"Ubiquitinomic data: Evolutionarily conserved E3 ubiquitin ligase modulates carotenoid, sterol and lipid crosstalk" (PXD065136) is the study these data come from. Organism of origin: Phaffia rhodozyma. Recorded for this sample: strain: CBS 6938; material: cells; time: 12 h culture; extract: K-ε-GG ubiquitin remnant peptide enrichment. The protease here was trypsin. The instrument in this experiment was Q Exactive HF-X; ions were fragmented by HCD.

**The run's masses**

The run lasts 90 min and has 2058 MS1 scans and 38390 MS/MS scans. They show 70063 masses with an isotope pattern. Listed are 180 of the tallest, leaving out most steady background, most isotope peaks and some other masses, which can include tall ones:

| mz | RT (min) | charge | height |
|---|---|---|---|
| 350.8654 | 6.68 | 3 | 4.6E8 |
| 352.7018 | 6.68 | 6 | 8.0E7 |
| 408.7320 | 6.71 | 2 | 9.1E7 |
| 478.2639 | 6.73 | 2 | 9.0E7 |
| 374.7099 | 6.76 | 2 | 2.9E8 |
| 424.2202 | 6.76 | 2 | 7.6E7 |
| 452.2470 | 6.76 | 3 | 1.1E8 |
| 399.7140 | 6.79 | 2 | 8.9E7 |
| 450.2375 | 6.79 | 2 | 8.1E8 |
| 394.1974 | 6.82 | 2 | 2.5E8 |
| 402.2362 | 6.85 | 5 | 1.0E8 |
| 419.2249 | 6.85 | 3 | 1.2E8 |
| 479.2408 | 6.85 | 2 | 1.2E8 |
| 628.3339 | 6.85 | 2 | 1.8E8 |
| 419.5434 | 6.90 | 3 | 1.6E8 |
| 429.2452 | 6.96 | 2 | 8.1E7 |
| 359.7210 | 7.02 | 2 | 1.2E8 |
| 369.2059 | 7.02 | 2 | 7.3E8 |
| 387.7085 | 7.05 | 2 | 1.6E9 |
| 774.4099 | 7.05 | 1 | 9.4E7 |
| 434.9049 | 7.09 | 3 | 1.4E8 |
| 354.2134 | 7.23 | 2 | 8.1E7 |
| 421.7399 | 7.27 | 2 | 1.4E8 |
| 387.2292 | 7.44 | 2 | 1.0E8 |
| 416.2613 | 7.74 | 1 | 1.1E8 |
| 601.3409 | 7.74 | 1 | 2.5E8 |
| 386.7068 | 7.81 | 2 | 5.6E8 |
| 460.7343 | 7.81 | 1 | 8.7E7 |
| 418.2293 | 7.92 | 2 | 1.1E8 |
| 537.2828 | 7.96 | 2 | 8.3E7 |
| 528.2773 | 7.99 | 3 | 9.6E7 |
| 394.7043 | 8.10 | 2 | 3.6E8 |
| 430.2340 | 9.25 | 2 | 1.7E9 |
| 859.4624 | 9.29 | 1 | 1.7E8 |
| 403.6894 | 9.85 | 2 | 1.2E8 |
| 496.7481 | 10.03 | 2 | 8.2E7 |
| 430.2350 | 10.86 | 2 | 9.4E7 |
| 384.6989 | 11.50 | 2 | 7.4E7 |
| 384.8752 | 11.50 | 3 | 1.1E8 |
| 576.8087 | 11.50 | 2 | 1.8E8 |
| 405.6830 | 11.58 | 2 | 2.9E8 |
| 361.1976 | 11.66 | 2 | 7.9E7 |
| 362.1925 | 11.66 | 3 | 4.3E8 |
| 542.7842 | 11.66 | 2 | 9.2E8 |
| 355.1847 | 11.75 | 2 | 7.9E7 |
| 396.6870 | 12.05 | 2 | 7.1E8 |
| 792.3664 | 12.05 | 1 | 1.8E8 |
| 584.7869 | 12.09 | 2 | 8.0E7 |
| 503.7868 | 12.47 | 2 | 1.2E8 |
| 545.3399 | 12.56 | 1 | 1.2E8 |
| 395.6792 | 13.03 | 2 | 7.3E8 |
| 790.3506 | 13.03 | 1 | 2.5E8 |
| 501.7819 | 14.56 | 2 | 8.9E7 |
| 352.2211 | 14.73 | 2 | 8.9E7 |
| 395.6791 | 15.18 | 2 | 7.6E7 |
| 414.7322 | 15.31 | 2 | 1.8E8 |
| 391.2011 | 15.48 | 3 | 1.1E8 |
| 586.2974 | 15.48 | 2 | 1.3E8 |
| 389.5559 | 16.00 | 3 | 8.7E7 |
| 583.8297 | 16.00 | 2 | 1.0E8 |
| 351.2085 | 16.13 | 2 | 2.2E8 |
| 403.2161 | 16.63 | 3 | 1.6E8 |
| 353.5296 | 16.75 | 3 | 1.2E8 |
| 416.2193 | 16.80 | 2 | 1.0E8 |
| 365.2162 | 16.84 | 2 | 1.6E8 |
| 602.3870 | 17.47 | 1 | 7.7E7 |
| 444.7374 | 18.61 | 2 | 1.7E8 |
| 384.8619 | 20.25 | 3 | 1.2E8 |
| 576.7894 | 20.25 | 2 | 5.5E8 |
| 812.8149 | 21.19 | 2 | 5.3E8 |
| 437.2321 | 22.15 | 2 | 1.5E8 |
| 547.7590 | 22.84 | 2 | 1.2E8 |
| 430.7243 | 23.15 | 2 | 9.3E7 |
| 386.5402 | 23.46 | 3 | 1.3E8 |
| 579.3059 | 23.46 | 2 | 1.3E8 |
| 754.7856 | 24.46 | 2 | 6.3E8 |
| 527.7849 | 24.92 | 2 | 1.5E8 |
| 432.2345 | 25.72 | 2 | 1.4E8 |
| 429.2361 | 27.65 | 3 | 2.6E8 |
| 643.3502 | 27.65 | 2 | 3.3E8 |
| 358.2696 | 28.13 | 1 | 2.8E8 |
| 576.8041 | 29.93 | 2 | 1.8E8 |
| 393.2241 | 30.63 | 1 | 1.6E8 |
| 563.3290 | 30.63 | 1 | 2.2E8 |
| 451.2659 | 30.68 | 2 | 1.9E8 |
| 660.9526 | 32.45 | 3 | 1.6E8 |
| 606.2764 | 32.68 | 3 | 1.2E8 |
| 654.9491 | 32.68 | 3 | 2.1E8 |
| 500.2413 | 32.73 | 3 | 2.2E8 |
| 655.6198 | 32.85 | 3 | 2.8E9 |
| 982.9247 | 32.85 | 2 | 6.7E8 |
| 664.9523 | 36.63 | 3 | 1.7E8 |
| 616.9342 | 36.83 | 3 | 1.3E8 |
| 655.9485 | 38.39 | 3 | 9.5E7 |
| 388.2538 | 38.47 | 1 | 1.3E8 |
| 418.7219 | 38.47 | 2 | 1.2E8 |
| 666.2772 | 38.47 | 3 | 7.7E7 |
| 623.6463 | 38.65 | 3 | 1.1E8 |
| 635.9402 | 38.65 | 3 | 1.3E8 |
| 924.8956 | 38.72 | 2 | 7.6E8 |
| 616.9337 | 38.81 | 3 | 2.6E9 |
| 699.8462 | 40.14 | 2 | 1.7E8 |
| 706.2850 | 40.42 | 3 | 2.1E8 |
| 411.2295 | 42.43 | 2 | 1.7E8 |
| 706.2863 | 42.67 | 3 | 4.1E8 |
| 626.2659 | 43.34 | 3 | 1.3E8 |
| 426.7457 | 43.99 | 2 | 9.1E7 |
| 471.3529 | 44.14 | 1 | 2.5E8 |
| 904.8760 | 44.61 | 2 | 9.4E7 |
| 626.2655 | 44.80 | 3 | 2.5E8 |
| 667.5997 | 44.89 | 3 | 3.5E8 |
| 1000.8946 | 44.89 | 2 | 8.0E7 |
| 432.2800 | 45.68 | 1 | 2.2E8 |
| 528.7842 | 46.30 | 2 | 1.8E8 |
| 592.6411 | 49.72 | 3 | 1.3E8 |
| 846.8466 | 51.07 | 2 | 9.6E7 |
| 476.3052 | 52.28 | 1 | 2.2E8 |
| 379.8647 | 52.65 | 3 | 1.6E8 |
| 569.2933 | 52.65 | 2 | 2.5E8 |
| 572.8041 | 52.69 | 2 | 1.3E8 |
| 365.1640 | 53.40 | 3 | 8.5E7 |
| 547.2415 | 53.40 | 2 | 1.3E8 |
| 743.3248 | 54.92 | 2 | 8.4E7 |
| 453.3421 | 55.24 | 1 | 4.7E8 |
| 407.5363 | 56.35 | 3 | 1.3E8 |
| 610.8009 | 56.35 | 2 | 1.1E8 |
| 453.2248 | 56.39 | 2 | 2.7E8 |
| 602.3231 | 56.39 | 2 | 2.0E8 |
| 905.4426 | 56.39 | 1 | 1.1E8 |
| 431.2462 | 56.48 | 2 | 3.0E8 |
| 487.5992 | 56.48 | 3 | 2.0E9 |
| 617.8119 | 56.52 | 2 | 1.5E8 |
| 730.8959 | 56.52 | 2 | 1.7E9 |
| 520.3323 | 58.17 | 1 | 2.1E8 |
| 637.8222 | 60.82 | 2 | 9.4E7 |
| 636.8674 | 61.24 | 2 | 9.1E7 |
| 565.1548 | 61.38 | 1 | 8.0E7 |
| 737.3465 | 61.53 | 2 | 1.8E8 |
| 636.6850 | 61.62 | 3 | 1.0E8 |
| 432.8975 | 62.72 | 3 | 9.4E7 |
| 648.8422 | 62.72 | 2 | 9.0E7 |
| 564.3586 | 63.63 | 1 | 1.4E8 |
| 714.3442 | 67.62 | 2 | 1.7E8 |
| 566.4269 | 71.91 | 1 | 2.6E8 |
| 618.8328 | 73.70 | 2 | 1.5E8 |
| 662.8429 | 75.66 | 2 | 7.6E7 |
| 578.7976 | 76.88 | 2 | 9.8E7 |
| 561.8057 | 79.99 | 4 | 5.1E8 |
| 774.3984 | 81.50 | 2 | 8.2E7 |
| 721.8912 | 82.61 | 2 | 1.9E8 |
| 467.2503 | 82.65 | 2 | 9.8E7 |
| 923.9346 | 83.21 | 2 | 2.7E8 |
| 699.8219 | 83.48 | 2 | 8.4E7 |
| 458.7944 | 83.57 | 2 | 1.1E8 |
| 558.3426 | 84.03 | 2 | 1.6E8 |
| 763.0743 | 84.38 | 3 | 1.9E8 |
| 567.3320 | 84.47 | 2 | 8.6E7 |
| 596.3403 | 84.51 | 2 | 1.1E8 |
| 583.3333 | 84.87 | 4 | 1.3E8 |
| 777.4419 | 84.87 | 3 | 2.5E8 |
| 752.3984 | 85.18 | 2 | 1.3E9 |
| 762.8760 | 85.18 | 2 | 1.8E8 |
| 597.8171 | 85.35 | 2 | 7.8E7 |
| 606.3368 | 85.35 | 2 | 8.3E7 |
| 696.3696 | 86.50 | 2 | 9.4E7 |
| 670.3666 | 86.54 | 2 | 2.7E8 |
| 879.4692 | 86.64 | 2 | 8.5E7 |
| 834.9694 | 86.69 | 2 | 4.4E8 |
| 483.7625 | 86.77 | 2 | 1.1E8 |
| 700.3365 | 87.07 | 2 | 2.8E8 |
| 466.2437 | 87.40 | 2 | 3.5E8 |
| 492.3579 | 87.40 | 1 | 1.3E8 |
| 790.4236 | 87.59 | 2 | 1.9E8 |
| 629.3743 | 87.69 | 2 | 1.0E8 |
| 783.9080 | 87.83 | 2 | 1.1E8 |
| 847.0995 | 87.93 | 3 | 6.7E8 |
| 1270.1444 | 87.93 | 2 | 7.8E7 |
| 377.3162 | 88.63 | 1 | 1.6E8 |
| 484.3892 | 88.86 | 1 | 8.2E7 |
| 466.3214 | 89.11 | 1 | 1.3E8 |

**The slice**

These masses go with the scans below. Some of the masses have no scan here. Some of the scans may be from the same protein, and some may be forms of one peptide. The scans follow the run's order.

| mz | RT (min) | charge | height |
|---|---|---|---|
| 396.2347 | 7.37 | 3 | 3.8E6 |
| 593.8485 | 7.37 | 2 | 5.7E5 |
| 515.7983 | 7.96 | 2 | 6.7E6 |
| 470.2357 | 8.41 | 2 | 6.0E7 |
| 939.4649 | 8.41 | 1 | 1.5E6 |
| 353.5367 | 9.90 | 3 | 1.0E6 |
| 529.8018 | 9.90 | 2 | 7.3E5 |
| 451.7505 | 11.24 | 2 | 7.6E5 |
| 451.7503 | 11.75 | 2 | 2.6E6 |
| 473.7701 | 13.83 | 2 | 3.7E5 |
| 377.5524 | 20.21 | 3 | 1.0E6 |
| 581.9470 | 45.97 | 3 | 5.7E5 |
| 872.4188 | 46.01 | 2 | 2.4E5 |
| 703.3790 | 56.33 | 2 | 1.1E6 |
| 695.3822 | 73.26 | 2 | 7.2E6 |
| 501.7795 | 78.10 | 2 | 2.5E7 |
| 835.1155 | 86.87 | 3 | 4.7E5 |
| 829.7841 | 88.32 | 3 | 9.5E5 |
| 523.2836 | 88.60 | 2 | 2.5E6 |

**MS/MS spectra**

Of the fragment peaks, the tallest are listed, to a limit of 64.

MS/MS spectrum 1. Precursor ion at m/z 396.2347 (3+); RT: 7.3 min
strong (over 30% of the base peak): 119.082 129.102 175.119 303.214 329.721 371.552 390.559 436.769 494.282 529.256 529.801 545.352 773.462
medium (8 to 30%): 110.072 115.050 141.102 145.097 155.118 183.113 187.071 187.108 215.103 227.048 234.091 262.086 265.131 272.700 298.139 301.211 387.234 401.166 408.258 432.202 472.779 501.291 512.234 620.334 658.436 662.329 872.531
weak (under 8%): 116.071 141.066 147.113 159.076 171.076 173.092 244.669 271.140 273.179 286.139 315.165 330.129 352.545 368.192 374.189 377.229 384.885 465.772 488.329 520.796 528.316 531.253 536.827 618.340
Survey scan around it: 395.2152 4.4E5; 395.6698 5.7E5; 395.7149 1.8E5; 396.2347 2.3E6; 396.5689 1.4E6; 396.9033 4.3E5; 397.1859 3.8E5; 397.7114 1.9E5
Rank 1: KADVDLK[GG]KR - confident
Protein: 40s ribosomal protein s18 (A0A0F7SU66, Phaffia rhodozyma)
Peaks accounted for: 159.076: internal-AD-CO; 175.119: y1; 183.113: b2-NH3; 187.071: internal-AD; 187.108: internal-DV-CO; 215.103: internal-DV; 265.131: b5 2+; 273.179: y3 2+; 286.139: internal-ADV; 298.139: b3-NH3; 303.214: y2; 315.165: b3; 329.721: y4 2+; 330.129: internal-DVD; 387.234: y5 2+; 390.559: parent-NH3 3+; 401.166: internal-ADVD; 436.769: y6 2+; 494.282: y7 2+; 512.234: b5-NH3; 520.796: y8-H2O 2+; 529.256: b5; 529.801: y8 2+; 545.352: y3; 658.436: y4; 773.462: y5; 872.531: y6

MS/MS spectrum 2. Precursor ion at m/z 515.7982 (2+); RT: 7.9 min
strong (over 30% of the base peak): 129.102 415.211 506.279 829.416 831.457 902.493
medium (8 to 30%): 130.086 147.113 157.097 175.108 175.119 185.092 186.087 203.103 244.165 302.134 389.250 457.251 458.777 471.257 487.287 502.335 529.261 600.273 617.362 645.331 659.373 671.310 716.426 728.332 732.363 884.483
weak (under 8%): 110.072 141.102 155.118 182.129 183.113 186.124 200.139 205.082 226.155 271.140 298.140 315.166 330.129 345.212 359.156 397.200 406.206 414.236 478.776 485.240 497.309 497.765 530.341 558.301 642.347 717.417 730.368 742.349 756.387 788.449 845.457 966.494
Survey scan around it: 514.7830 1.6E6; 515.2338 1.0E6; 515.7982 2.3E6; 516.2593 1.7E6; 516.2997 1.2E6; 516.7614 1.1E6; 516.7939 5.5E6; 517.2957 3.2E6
Compared with scan 1, the neutral mass is about 156.10 Da lighter. Recurring here: scan 1's b3 and b5. Shifted by that mass: that scan's y2 to 147.113 (y1 here), y3 to 389.250 (y2 here), y4 to 502.335 (y3 here), y5 to 617.362 (y4 here), y6 to 716.426 (y5 here).
Rank 1: KADVDLK[GG]K - confident
Protein: 40s ribosomal protein s18 (A0A0F7SU66, Phaffia rhodozyma)
Peaks accounted for: 129.102: y1-H2O; 130.086: y1-NH3; 147.113: y1; 182.129: b2-H2O; 183.113: b2-NH3; 200.139: b2; 298.140: b3-NH3; 315.166: b3; 330.129: internal-DVD; 389.250: y2; 414.236: b4; 471.257: internal-DLK[GG]; 502.335: y3; 529.261: b5; 617.362: y4; 642.347: b6; 716.426: y5; 831.457: y6; 884.483: b7; 902.493: y7

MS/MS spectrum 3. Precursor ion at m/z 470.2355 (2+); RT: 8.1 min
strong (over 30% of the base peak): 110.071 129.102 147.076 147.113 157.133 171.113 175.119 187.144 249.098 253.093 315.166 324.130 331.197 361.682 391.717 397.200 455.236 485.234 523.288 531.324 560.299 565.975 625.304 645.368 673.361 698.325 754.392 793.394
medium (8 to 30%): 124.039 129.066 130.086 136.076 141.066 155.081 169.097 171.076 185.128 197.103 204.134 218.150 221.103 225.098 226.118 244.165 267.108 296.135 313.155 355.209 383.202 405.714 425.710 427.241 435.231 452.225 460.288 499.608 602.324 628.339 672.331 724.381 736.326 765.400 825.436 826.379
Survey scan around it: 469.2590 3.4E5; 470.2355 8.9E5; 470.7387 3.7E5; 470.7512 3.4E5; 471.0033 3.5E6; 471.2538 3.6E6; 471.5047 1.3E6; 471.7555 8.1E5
Rank 1: EHAEALNR - confident
Protein: Protein transporter (A0A0F7SP10, Phaffia rhodozyma)
Peaks accounted for: 110.071: immonium H; 175.119: y1; 249.098: b2-H2O; 267.108: b2; 397.200: y7-NH3 2+; 405.714: y7 2+; 602.324: y5; 673.361: y6; 793.394: y7-NH3

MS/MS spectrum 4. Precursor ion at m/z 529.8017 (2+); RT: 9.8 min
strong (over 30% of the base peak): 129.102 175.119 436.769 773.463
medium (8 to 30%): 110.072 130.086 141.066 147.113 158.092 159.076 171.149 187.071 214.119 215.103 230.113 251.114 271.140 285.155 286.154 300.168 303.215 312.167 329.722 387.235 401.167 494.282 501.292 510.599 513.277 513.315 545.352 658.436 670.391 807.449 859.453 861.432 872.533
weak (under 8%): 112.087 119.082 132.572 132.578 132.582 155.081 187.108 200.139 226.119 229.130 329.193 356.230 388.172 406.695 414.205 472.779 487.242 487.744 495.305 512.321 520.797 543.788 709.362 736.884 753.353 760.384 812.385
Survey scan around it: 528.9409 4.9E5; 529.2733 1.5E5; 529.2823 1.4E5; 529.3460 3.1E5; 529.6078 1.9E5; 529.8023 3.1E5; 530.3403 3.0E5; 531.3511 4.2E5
Compared with scan 1, this peptide measures about 128.09 Da lighter. Recurring here: that scan's y3, y4, y4 2+, y5, y5 2+, y6, y6 2+ and y7 2+. Moved by the same mass: that scan's b3 to 187.071 (b2 here), b5 to 401.167 (b4 here).
Rank 1: ADVDLK[GG]KR - fairly confident
Protein: 40s ribosomal protein s18 (A0A0F7SU66, Phaffia rhodozyma)
Peaks accounted for: 112.087: immonium R-NH3; 158.092: y1-NH3; 159.076: a2; 175.119: y1; 187.071: b2; 187.108: internal-DV-CO; 215.103: internal-DV; 303.215: y2; 329.722: y4 2+; 356.230: internal-LK[GG]; 387.235: y5 2+; 401.167: b4; 436.769: y6 2+; 494.282: y7 2+; 520.797: parent-H2O 2+; 545.352: y3; 658.436: y4; 773.463: y5; 872.533: y6

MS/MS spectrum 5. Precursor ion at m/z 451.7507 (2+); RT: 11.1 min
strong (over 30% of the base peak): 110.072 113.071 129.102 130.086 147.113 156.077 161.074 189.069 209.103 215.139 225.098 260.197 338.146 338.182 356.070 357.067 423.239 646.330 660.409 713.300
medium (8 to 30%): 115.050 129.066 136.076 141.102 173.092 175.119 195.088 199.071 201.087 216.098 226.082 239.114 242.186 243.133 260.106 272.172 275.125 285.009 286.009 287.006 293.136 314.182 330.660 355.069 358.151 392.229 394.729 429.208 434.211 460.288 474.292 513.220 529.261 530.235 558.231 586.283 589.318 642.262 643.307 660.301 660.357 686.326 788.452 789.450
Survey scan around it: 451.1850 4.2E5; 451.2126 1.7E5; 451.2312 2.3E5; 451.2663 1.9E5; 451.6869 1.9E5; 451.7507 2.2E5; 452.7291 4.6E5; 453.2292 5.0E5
Rank 1: K[GG]ADVDLK - confident
Protein: 40s ribosomal protein s18 (A0A0F7SU66, Phaffia rhodozyma)
Peaks accounted for: 129.102: y1-H2O; 130.086: y1-NH3; 147.113: y1; 242.186: y2-H2O; 260.197: y2; 314.182: b2; 429.208: b3; 474.292: y4; 589.318: y5; 643.307: b5; 660.357: y6

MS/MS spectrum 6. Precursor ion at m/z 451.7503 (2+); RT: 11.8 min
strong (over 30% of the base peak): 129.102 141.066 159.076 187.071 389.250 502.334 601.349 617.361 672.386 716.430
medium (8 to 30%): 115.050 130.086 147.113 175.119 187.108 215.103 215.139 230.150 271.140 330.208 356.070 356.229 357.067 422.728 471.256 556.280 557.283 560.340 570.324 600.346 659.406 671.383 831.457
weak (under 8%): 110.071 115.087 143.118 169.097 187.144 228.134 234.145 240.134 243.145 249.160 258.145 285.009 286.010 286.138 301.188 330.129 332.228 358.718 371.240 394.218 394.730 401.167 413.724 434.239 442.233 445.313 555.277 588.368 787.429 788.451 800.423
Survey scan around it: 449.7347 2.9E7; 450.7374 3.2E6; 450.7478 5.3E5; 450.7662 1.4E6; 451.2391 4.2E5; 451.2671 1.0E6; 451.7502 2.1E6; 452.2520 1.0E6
Against scan 2, the neutral mass is about 128.10 Da lighter. The peaks in common include scan 2's y1, y2, y3, y4, y5 and y6. Shifted by that mass: scan 2's b3 to 187.071 (b2 here), b4 to 286.138 (b3 here), b5 to 401.167 (b4 here).
Rank 1: ADVDLK[GG]K - confident
Protein: 40s ribosomal protein s18 (A0A0F7SU66, Phaffia rhodozyma)
Peaks accounted for: 129.102: y1-H2O; 130.086: y1-NH3; 147.113: y1; 159.076: a2; 187.071: b2; 258.145: a3; 286.138: b3; 330.129: internal-DVD; 358.718: y5 2+; 371.240: y2-H2O; 389.250: y2; 401.167: b4; 471.256: internal-DLK[GG]; 502.334: y3; 570.324: internal-VDLK[GG]; 617.361: y4; 716.430: y5; 831.457: y6

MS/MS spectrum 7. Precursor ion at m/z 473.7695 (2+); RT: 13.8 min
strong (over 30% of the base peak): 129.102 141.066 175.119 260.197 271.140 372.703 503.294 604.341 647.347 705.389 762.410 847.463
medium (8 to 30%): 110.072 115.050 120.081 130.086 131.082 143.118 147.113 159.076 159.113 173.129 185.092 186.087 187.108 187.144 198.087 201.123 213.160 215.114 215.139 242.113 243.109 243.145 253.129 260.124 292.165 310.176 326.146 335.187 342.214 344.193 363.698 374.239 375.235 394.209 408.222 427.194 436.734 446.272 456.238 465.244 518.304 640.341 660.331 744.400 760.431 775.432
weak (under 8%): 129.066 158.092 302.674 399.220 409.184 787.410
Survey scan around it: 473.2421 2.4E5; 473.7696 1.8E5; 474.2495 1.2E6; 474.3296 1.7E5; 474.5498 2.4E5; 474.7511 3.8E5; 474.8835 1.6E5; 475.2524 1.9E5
Rank 1: VSLETK[GG]R - fairly confident
Protein: Transmembrane gtpase fzo1 (A0A0F7SJY6, Phaffia rhodozyma)
Peaks accounted for: 158.092: y1-NH3; 159.113: a2; 175.119: y1; 187.108: b2; 518.304: y3; 647.347: y4; 760.431: y5; 847.463: y6

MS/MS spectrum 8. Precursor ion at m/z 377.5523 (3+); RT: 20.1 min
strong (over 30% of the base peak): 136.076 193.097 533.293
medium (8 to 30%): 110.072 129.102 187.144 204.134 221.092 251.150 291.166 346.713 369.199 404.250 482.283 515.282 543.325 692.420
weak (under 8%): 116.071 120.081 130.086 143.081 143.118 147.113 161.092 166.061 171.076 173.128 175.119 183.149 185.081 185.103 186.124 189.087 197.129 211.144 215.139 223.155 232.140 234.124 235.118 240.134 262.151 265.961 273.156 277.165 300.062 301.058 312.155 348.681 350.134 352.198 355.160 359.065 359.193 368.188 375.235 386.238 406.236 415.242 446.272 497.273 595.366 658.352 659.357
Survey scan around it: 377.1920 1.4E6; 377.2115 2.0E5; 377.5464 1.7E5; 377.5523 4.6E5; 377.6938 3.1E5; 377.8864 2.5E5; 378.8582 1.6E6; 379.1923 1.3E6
Rank 1: STLHPILHGR - confident
Protein: Protein transporter (A0A0F7SP10, Phaffia rhodozyma)
Peaks accounted for: 110.072: immonium H; 161.092: a2; 171.076: b2-H2O; 175.119: y1; 185.103: y3 2+; 189.087: b2; 232.140: y2; 277.165: y7 3+; 346.713: y6 2+; 369.199: y3; 415.242: y7 2+; 482.283: y4; 595.366: y5; 692.420: y6
Further peaks fit a co-eluting peptide: GYELSGK, 2+, precursor 377.19. Ions: 147.113: y1; 204.134: y2; 221.092: b2; 291.166: y3; 350.134: b3; 404.250: y4; 533.293: y5

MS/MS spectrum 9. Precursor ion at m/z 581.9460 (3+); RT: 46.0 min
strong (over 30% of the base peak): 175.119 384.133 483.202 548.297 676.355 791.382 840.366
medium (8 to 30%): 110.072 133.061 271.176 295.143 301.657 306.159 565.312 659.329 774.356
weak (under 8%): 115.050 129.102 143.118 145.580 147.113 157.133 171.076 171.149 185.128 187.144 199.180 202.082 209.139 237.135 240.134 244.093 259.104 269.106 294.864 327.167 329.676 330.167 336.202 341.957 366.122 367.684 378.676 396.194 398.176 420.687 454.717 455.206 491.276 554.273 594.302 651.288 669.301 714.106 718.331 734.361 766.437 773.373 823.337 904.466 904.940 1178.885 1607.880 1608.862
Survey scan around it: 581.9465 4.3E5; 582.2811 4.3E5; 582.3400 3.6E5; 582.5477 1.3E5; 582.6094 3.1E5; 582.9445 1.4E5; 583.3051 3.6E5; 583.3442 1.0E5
Rank 1: DMHVVSNGIDQK[GG]MR - confident
Protein: 40s ribosomal protein s18 (A0A0F7SU66, Phaffia rhodozyma)
Peaks accounted for: 110.072: immonium H; 175.119: y1; 202.082: internal-SN; 209.139: internal-HV-CO; 237.135: internal-HV; 244.093: internal-DQ; 259.104: internal-SNG; 269.106: internal-MH; 306.159: y2; 330.167: y4-NH3 2+; 336.202: internal-HVV; 366.122: b3-H2O; 384.133: b3; 396.194: y5 2+; 420.687: b8 2+; 455.206: a4; 483.202: b4; 548.297: y3; 651.288: b6-H2O; 659.329: y4-NH3; 669.301: b6; 676.355: y4; 773.373: y5-H2O; 774.356: y5-NH3; 791.382: y5; 823.337: b8-NH3; 840.366: b8; 904.466: y6

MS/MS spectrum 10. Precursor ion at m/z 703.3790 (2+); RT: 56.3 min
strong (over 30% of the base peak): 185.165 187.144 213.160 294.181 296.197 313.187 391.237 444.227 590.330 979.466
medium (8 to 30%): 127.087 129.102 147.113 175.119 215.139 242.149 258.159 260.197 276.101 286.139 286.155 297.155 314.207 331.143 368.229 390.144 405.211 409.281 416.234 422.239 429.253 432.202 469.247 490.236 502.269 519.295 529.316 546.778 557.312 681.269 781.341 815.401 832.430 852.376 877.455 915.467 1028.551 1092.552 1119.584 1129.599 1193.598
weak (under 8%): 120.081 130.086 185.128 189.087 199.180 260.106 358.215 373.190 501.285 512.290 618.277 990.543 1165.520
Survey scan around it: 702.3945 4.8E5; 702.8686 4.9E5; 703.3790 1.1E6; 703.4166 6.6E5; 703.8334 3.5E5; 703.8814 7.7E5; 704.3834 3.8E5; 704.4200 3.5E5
Rank 1: IVTIM[Oxidation]QNPAQFK - confident
Protein: 40s ribosomal protein s18 (A0A0F7SU66, Phaffia rhodozyma)
Peaks accounted for: 120.081: immonium F; 129.102: y1-H2O; 130.086: y1-NH3; 147.113: y1; 185.165: a2; 187.144: internal-TI-CO; 213.160: b2; 215.139: internal-TI; 276.101: internal-M[Oxidation]Q; 294.181: y2; 296.197: b3-H2O; 297.155: internal-PAQ; 314.207: b3; 390.144: internal-M[Oxidation]QN; 405.211: y3-NH3; 409.281: b4-H2O; 422.239: y3; 444.227: internal-PAQF; 490.236: y8 2+; 546.778: y9 2+; 590.330: y5; 815.401: y7-NH3; 832.430: y7; 915.467: y8-CH4SO; 979.466: y8; 1028.551: y9-CH4SO; 1092.552: y9; 1129.599: y10-CH4SO; 1193.598: y10
Further peaks fit a co-eluting peptide: AAVANQAYWPC[Carbamidomethyl]R, 2+, precursor 703.84. Ions: 175.119: y1; 242.149: b3; 313.187: b4; 432.202: y3; 618.277: y4; 781.341: y5; 852.376: y6; 1165.520: y9

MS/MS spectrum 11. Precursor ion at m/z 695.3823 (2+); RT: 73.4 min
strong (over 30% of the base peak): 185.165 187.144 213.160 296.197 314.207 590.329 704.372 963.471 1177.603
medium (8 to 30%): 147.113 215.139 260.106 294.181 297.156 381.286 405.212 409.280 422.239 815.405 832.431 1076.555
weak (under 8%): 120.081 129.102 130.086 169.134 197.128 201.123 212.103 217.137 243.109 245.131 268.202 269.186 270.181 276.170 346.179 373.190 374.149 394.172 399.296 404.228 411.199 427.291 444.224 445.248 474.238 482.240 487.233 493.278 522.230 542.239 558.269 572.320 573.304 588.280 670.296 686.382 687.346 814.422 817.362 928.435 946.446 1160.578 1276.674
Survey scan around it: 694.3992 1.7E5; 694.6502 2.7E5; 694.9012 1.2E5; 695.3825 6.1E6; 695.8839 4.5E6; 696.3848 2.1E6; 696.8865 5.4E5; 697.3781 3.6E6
Against scan 10, this peptide measures about 15.99 Da lighter. The peaks in common include that scan's b2, b3, y1, y2, y3, y5 and y7. Moved by the same mass, divided by the ion's charge: scan 10's y8 to 963.471, y8 2+ to 482.240, y9 to 1076.555, y10 to 1177.603.
Rank 1: IVTIMQNPAQFK - confident
Protein: 40s ribosomal protein s18 (A0A0F7SU66, Phaffia rhodozyma)
Peaks accounted for: 120.081: immonium F; 129.102: y1-H2O; 130.086: y1-NH3; 147.113: y1; 185.165: a2; 187.144: internal-TI-CO; 197.128: internal-TI-H2O; 201.123: internal-VT; 212.103: internal-NP; 213.160: b2; 215.139: internal-TI; 217.137: internal-IM-CO; 243.109: internal-QN; 245.131: internal-IM; 260.106: internal-MQ; 276.170: y2-H2O; 294.181: y2; 296.197: b3-H2O; 297.156: internal-PAQ; 314.207: b3; 346.179: internal-TIM; 373.190: internal-IMQ; 374.149: internal-MQN; 399.296: a4; 404.228: y3-H2O; 405.212: y3-NH3; 409.280: b4-H2O; 411.199: internal-QNPA; 422.239: y3; 427.291: b4; 444.224: internal-PAQF; 445.248: internal-VTIM; 474.238: internal-TIMQ; 482.240: y8 2+; 487.233: internal-IMQN; 493.278: y4; 573.304: y5-NH3; 590.329: y5; 687.346: y6-NH3; 704.372: y6; 815.405: y7-NH3; 832.431: y7; 946.446: y8-NH3; 963.471: y8; 1076.555: y9; 1160.578: y10-NH3; 1177.603: y10; 1276.674: y11

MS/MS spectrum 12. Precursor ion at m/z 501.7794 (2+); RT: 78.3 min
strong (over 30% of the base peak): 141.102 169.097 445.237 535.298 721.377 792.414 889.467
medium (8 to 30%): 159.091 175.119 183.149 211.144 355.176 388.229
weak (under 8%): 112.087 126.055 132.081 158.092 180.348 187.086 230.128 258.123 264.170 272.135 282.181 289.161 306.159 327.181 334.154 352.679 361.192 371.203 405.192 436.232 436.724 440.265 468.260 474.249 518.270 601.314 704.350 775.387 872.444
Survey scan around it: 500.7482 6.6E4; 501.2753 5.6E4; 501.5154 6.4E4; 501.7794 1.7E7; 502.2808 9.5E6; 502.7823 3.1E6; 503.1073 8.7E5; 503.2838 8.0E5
Rank 1: IPAWFVNR - confident
Protein: 40s ribosomal protein s18 (A0A0F7SU66, Phaffia rhodozyma)
Peaks accounted for: 112.087: immonium R-NH3; 141.102: internal-PA-CO; 158.092: y1-NH3; 159.091: immonium W; 169.097: internal-PA; 175.119: y1; 183.149: a2; 211.144: b2; 230.128: internal-AW-CO; 258.123: internal-AW; 264.170: b3-H2O; 272.135: y2-NH3; 282.181: b3; 289.161: y2; 306.159: internal-WF-CO; 334.154: internal-WF; 352.679: y5-NH3 2+; 355.176: internal-PAW; 361.192: y5 2+; 371.203: y3-NH3; 388.229: y3; 405.192: internal-AWF; 436.724: y7-NH3 2+; 440.265: a4; 445.237: y7 2+; 468.260: b4; 518.270: y4-NH3; 535.298: y4; 601.314: internal-PAWFV; 704.350: y5-NH3; 721.377: y5; 775.387: y6-NH3; 792.414: y6; 872.444: y7-NH3; 889.467: y7

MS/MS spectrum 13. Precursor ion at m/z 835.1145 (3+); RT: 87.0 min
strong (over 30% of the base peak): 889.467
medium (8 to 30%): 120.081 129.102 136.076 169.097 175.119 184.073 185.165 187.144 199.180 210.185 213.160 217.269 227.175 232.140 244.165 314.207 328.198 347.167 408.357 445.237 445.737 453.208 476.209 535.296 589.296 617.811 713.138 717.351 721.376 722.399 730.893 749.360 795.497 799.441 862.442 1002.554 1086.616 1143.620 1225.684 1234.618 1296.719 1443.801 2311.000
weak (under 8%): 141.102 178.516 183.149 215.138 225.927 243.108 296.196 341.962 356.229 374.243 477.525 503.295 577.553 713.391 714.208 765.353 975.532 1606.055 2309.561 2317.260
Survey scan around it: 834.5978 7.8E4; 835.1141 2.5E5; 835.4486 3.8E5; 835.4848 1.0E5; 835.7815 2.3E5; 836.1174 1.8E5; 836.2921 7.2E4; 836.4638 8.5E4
Compared with scan 12, this peptide measures about 1500.78 Da heavier. Recurring here: that scan's y1, y4, y5, y7 and y7 2+.
Rank 1: IVTIM[Oxidation]QNPAQFK[GG]IPAWFVNR - fairly confident
Protein: 40s ribosomal protein s18 (A0A0F7SU66, Phaffia rhodozyma)
Peaks accounted for: 120.081: immonium F; 175.119: y1; 185.165: a2; 213.160: b2; 296.196: b3-H2O; 314.207: b3; 445.237: y7 2+; 445.737: y7 2+ M+1; 503.295: internal-FK[GG]I; 535.296: y4; 721.376: y5; 799.441: internal-PAQFK[GG]I; 889.467: y7; 1002.554: y8

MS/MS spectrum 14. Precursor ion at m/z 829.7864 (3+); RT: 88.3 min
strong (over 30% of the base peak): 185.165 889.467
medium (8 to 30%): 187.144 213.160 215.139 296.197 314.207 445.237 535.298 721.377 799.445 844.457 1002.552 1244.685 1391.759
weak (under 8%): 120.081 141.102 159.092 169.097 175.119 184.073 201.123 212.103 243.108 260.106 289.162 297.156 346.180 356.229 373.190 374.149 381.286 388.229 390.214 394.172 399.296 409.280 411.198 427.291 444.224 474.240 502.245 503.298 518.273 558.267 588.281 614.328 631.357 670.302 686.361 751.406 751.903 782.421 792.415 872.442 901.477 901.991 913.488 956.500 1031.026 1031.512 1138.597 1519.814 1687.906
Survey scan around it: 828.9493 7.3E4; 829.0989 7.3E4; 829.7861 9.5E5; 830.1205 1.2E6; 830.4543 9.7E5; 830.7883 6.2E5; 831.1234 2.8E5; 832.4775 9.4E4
Compared with scan 13, the neutral mass is about 15.98 Da lighter. Recurring here: scan 13's b2, b3, y1, y4, y5, y7, y7 2+ and y8.
Rank 1: IVTIMQNPAQFK[GG]IPAWFVNR - confident
Protein: 40s ribosomal protein s18 (A0A0F7SU66, Phaffia rhodozyma)
Peaks accounted for: 120.081: immonium F; 141.102: internal-PA-CO; 159.092: immonium W; 169.097: internal-PA; 175.119: y1; 185.165: a2; 187.144: internal-TI-CO; 201.123: internal-VT; 212.103: internal-NP; 213.160: b2; 215.139: internal-TI; 243.108: internal-QN; 260.106: internal-MQ; 289.162: y2; 296.197: b3-H2O; 297.156: internal-PAQ; 314.207: b3; 346.180: internal-TIM; 356.229: internal-K[GG]I; 373.190: internal-IMQ; 374.149: internal-MQN; 388.229: y3; 390.214: internal-FK[GG]; 399.296: a4; 409.280: b4-H2O; 411.198: internal-QNPA; 427.291: b4; 444.224: internal-PAQF; 445.237: y7 2+; 474.240: internal-TIMQ; 502.245: internal-PAWF; 503.298: internal-FK[GG]I; 518.273: y4-NH3; 535.298: y4; 631.357: internal-QFK[GG]I; 686.361: internal-PAQFK[GG]; 721.377: y5; 751.903: y11-NH3 2+; 782.421: b7-H2O; 792.415: y6; 799.445: internal-PAQFK[GG]I; 844.457: y13 2+; 872.442: y7-NH3; 889.467: y7; 901.477: y14 2+; 1002.552: y8; 1031.026: y16 2+; 1244.685: y9; 1391.759: y10; 1519.814: y11; 1687.906: y13

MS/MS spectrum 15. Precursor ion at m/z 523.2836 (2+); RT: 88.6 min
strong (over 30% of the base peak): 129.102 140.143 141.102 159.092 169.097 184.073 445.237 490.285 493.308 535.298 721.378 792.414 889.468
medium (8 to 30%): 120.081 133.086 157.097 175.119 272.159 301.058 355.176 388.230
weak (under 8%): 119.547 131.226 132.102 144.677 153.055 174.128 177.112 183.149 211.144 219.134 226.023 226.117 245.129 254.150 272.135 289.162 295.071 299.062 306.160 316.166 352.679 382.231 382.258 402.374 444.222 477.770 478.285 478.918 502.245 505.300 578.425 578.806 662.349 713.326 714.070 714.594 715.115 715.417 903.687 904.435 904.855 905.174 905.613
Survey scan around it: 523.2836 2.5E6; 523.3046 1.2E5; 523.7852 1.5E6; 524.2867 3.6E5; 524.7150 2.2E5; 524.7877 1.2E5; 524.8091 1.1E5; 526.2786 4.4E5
Relative to scan 12, the neutral mass is about 43.01 Da heavier. The peaks in common include scan 12's y1, y2, y3, y4, y5, y6, y7 and y7 2+. Shifted by that mass: that scan's b2 to 254.150.
Rank 1: [Carbamyl]-IPAWFVNR - fairly confident
Protein: 40s ribosomal protein s18 (A0A0F7SU66, Phaffia rhodozyma)
Peaks accounted for: 120.081: immonium F; 129.102: a1; 141.102: internal-PA-CO; 157.097: b1; 159.092: immonium W; 169.097: internal-PA; 175.119: y1; 254.150: b2; 272.135: y2-NH3; 289.162: y2; 352.679: y5-NH3 2+; 355.176: internal-PAW; 388.230: y3; 445.237: y7 2+; 502.245: internal-PAWF; 535.298: y4; 721.378: y5; 792.414: y6; 889.468: y7

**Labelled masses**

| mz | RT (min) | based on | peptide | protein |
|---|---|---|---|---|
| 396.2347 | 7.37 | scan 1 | KADVDLK[GG]KR | 40s ribosomal protein s18 (A0A0F7SU66) |
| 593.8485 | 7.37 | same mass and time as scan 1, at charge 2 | KADVDLK[GG]KR | 40s ribosomal protein s18 (A0A0F7SU66) |
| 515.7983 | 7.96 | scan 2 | KADVDLK[GG]K | 40s ribosomal protein s18 (A0A0F7SU66) |
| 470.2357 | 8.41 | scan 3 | EHAEALNR | Protein transporter (A0A0F7SP10) |
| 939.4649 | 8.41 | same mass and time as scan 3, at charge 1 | EHAEALNR | Protein transporter (A0A0F7SP10) |
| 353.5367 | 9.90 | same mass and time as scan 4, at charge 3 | ADVDLK[GG]KR | 40s ribosomal protein s18 (A0A0F7SU66) |
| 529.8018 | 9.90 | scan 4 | ADVDLK[GG]KR | 40s ribosomal protein s18 (A0A0F7SU66) |
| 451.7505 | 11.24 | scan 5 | K[GG]ADVDLK | 40s ribosomal protein s18 (A0A0F7SU66) |
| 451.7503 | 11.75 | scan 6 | ADVDLK[GG]K | 40s ribosomal protein s18 (A0A0F7SU66) |
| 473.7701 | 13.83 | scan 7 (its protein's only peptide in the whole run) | VSLETK[GG]R | Transmembrane gtpase fzo1 (A0A0F7SJY6) (rests on one peptide) |
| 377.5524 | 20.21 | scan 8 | STLHPILHGR | Protein transporter (A0A0F7SP10) |
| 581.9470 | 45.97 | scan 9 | DMHVVSNGIDQK[GG]MR | 40s ribosomal protein s18 (A0A0F7SU66) |
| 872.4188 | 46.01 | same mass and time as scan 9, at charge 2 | DMHVVSNGIDQK[GG]MR | 40s ribosomal protein s18 (A0A0F7SU66) |
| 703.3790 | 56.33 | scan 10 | IVTIM[Oxidation]QNPAQFK | 40s ribosomal protein s18 (A0A0F7SU66) |
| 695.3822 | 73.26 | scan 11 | IVTIMQNPAQFK | 40s ribosomal protein s18 (A0A0F7SU66) |
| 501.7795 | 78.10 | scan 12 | IPAWFVNR | 40s ribosomal protein s18 (A0A0F7SU66) |
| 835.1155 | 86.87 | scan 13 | IVTIM[Oxidation]QNPAQFK[GG]IPAWFVNR | 40s ribosomal protein s18 (A0A0F7SU66) |
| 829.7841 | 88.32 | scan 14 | IVTIMQNPAQFK[GG]IPAWFVNR | 40s ribosomal protein s18 (A0A0F7SU66) |
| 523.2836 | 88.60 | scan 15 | [Carbamyl]-IPAWFVNR | 40s ribosomal protein s18 (A0A0F7SU66) |

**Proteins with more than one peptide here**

- Scans 1, 2, 4, 5, 6, 9, 10, 11, 12, 13, 14 and 15: 9 peptides of 40s ribosomal protein s18 (A0A0F7SU66, Phaffia rhodozyma). These scans cover residues 108-116, 128-147 and 156-169 of its 212 residues.
- Scans 3 and 8: 2 peptides of Protein transporter (A0A0F7SP10, Phaffia rhodozyma). These scans cover residues 617-624 and 758-767 of its 986 residues.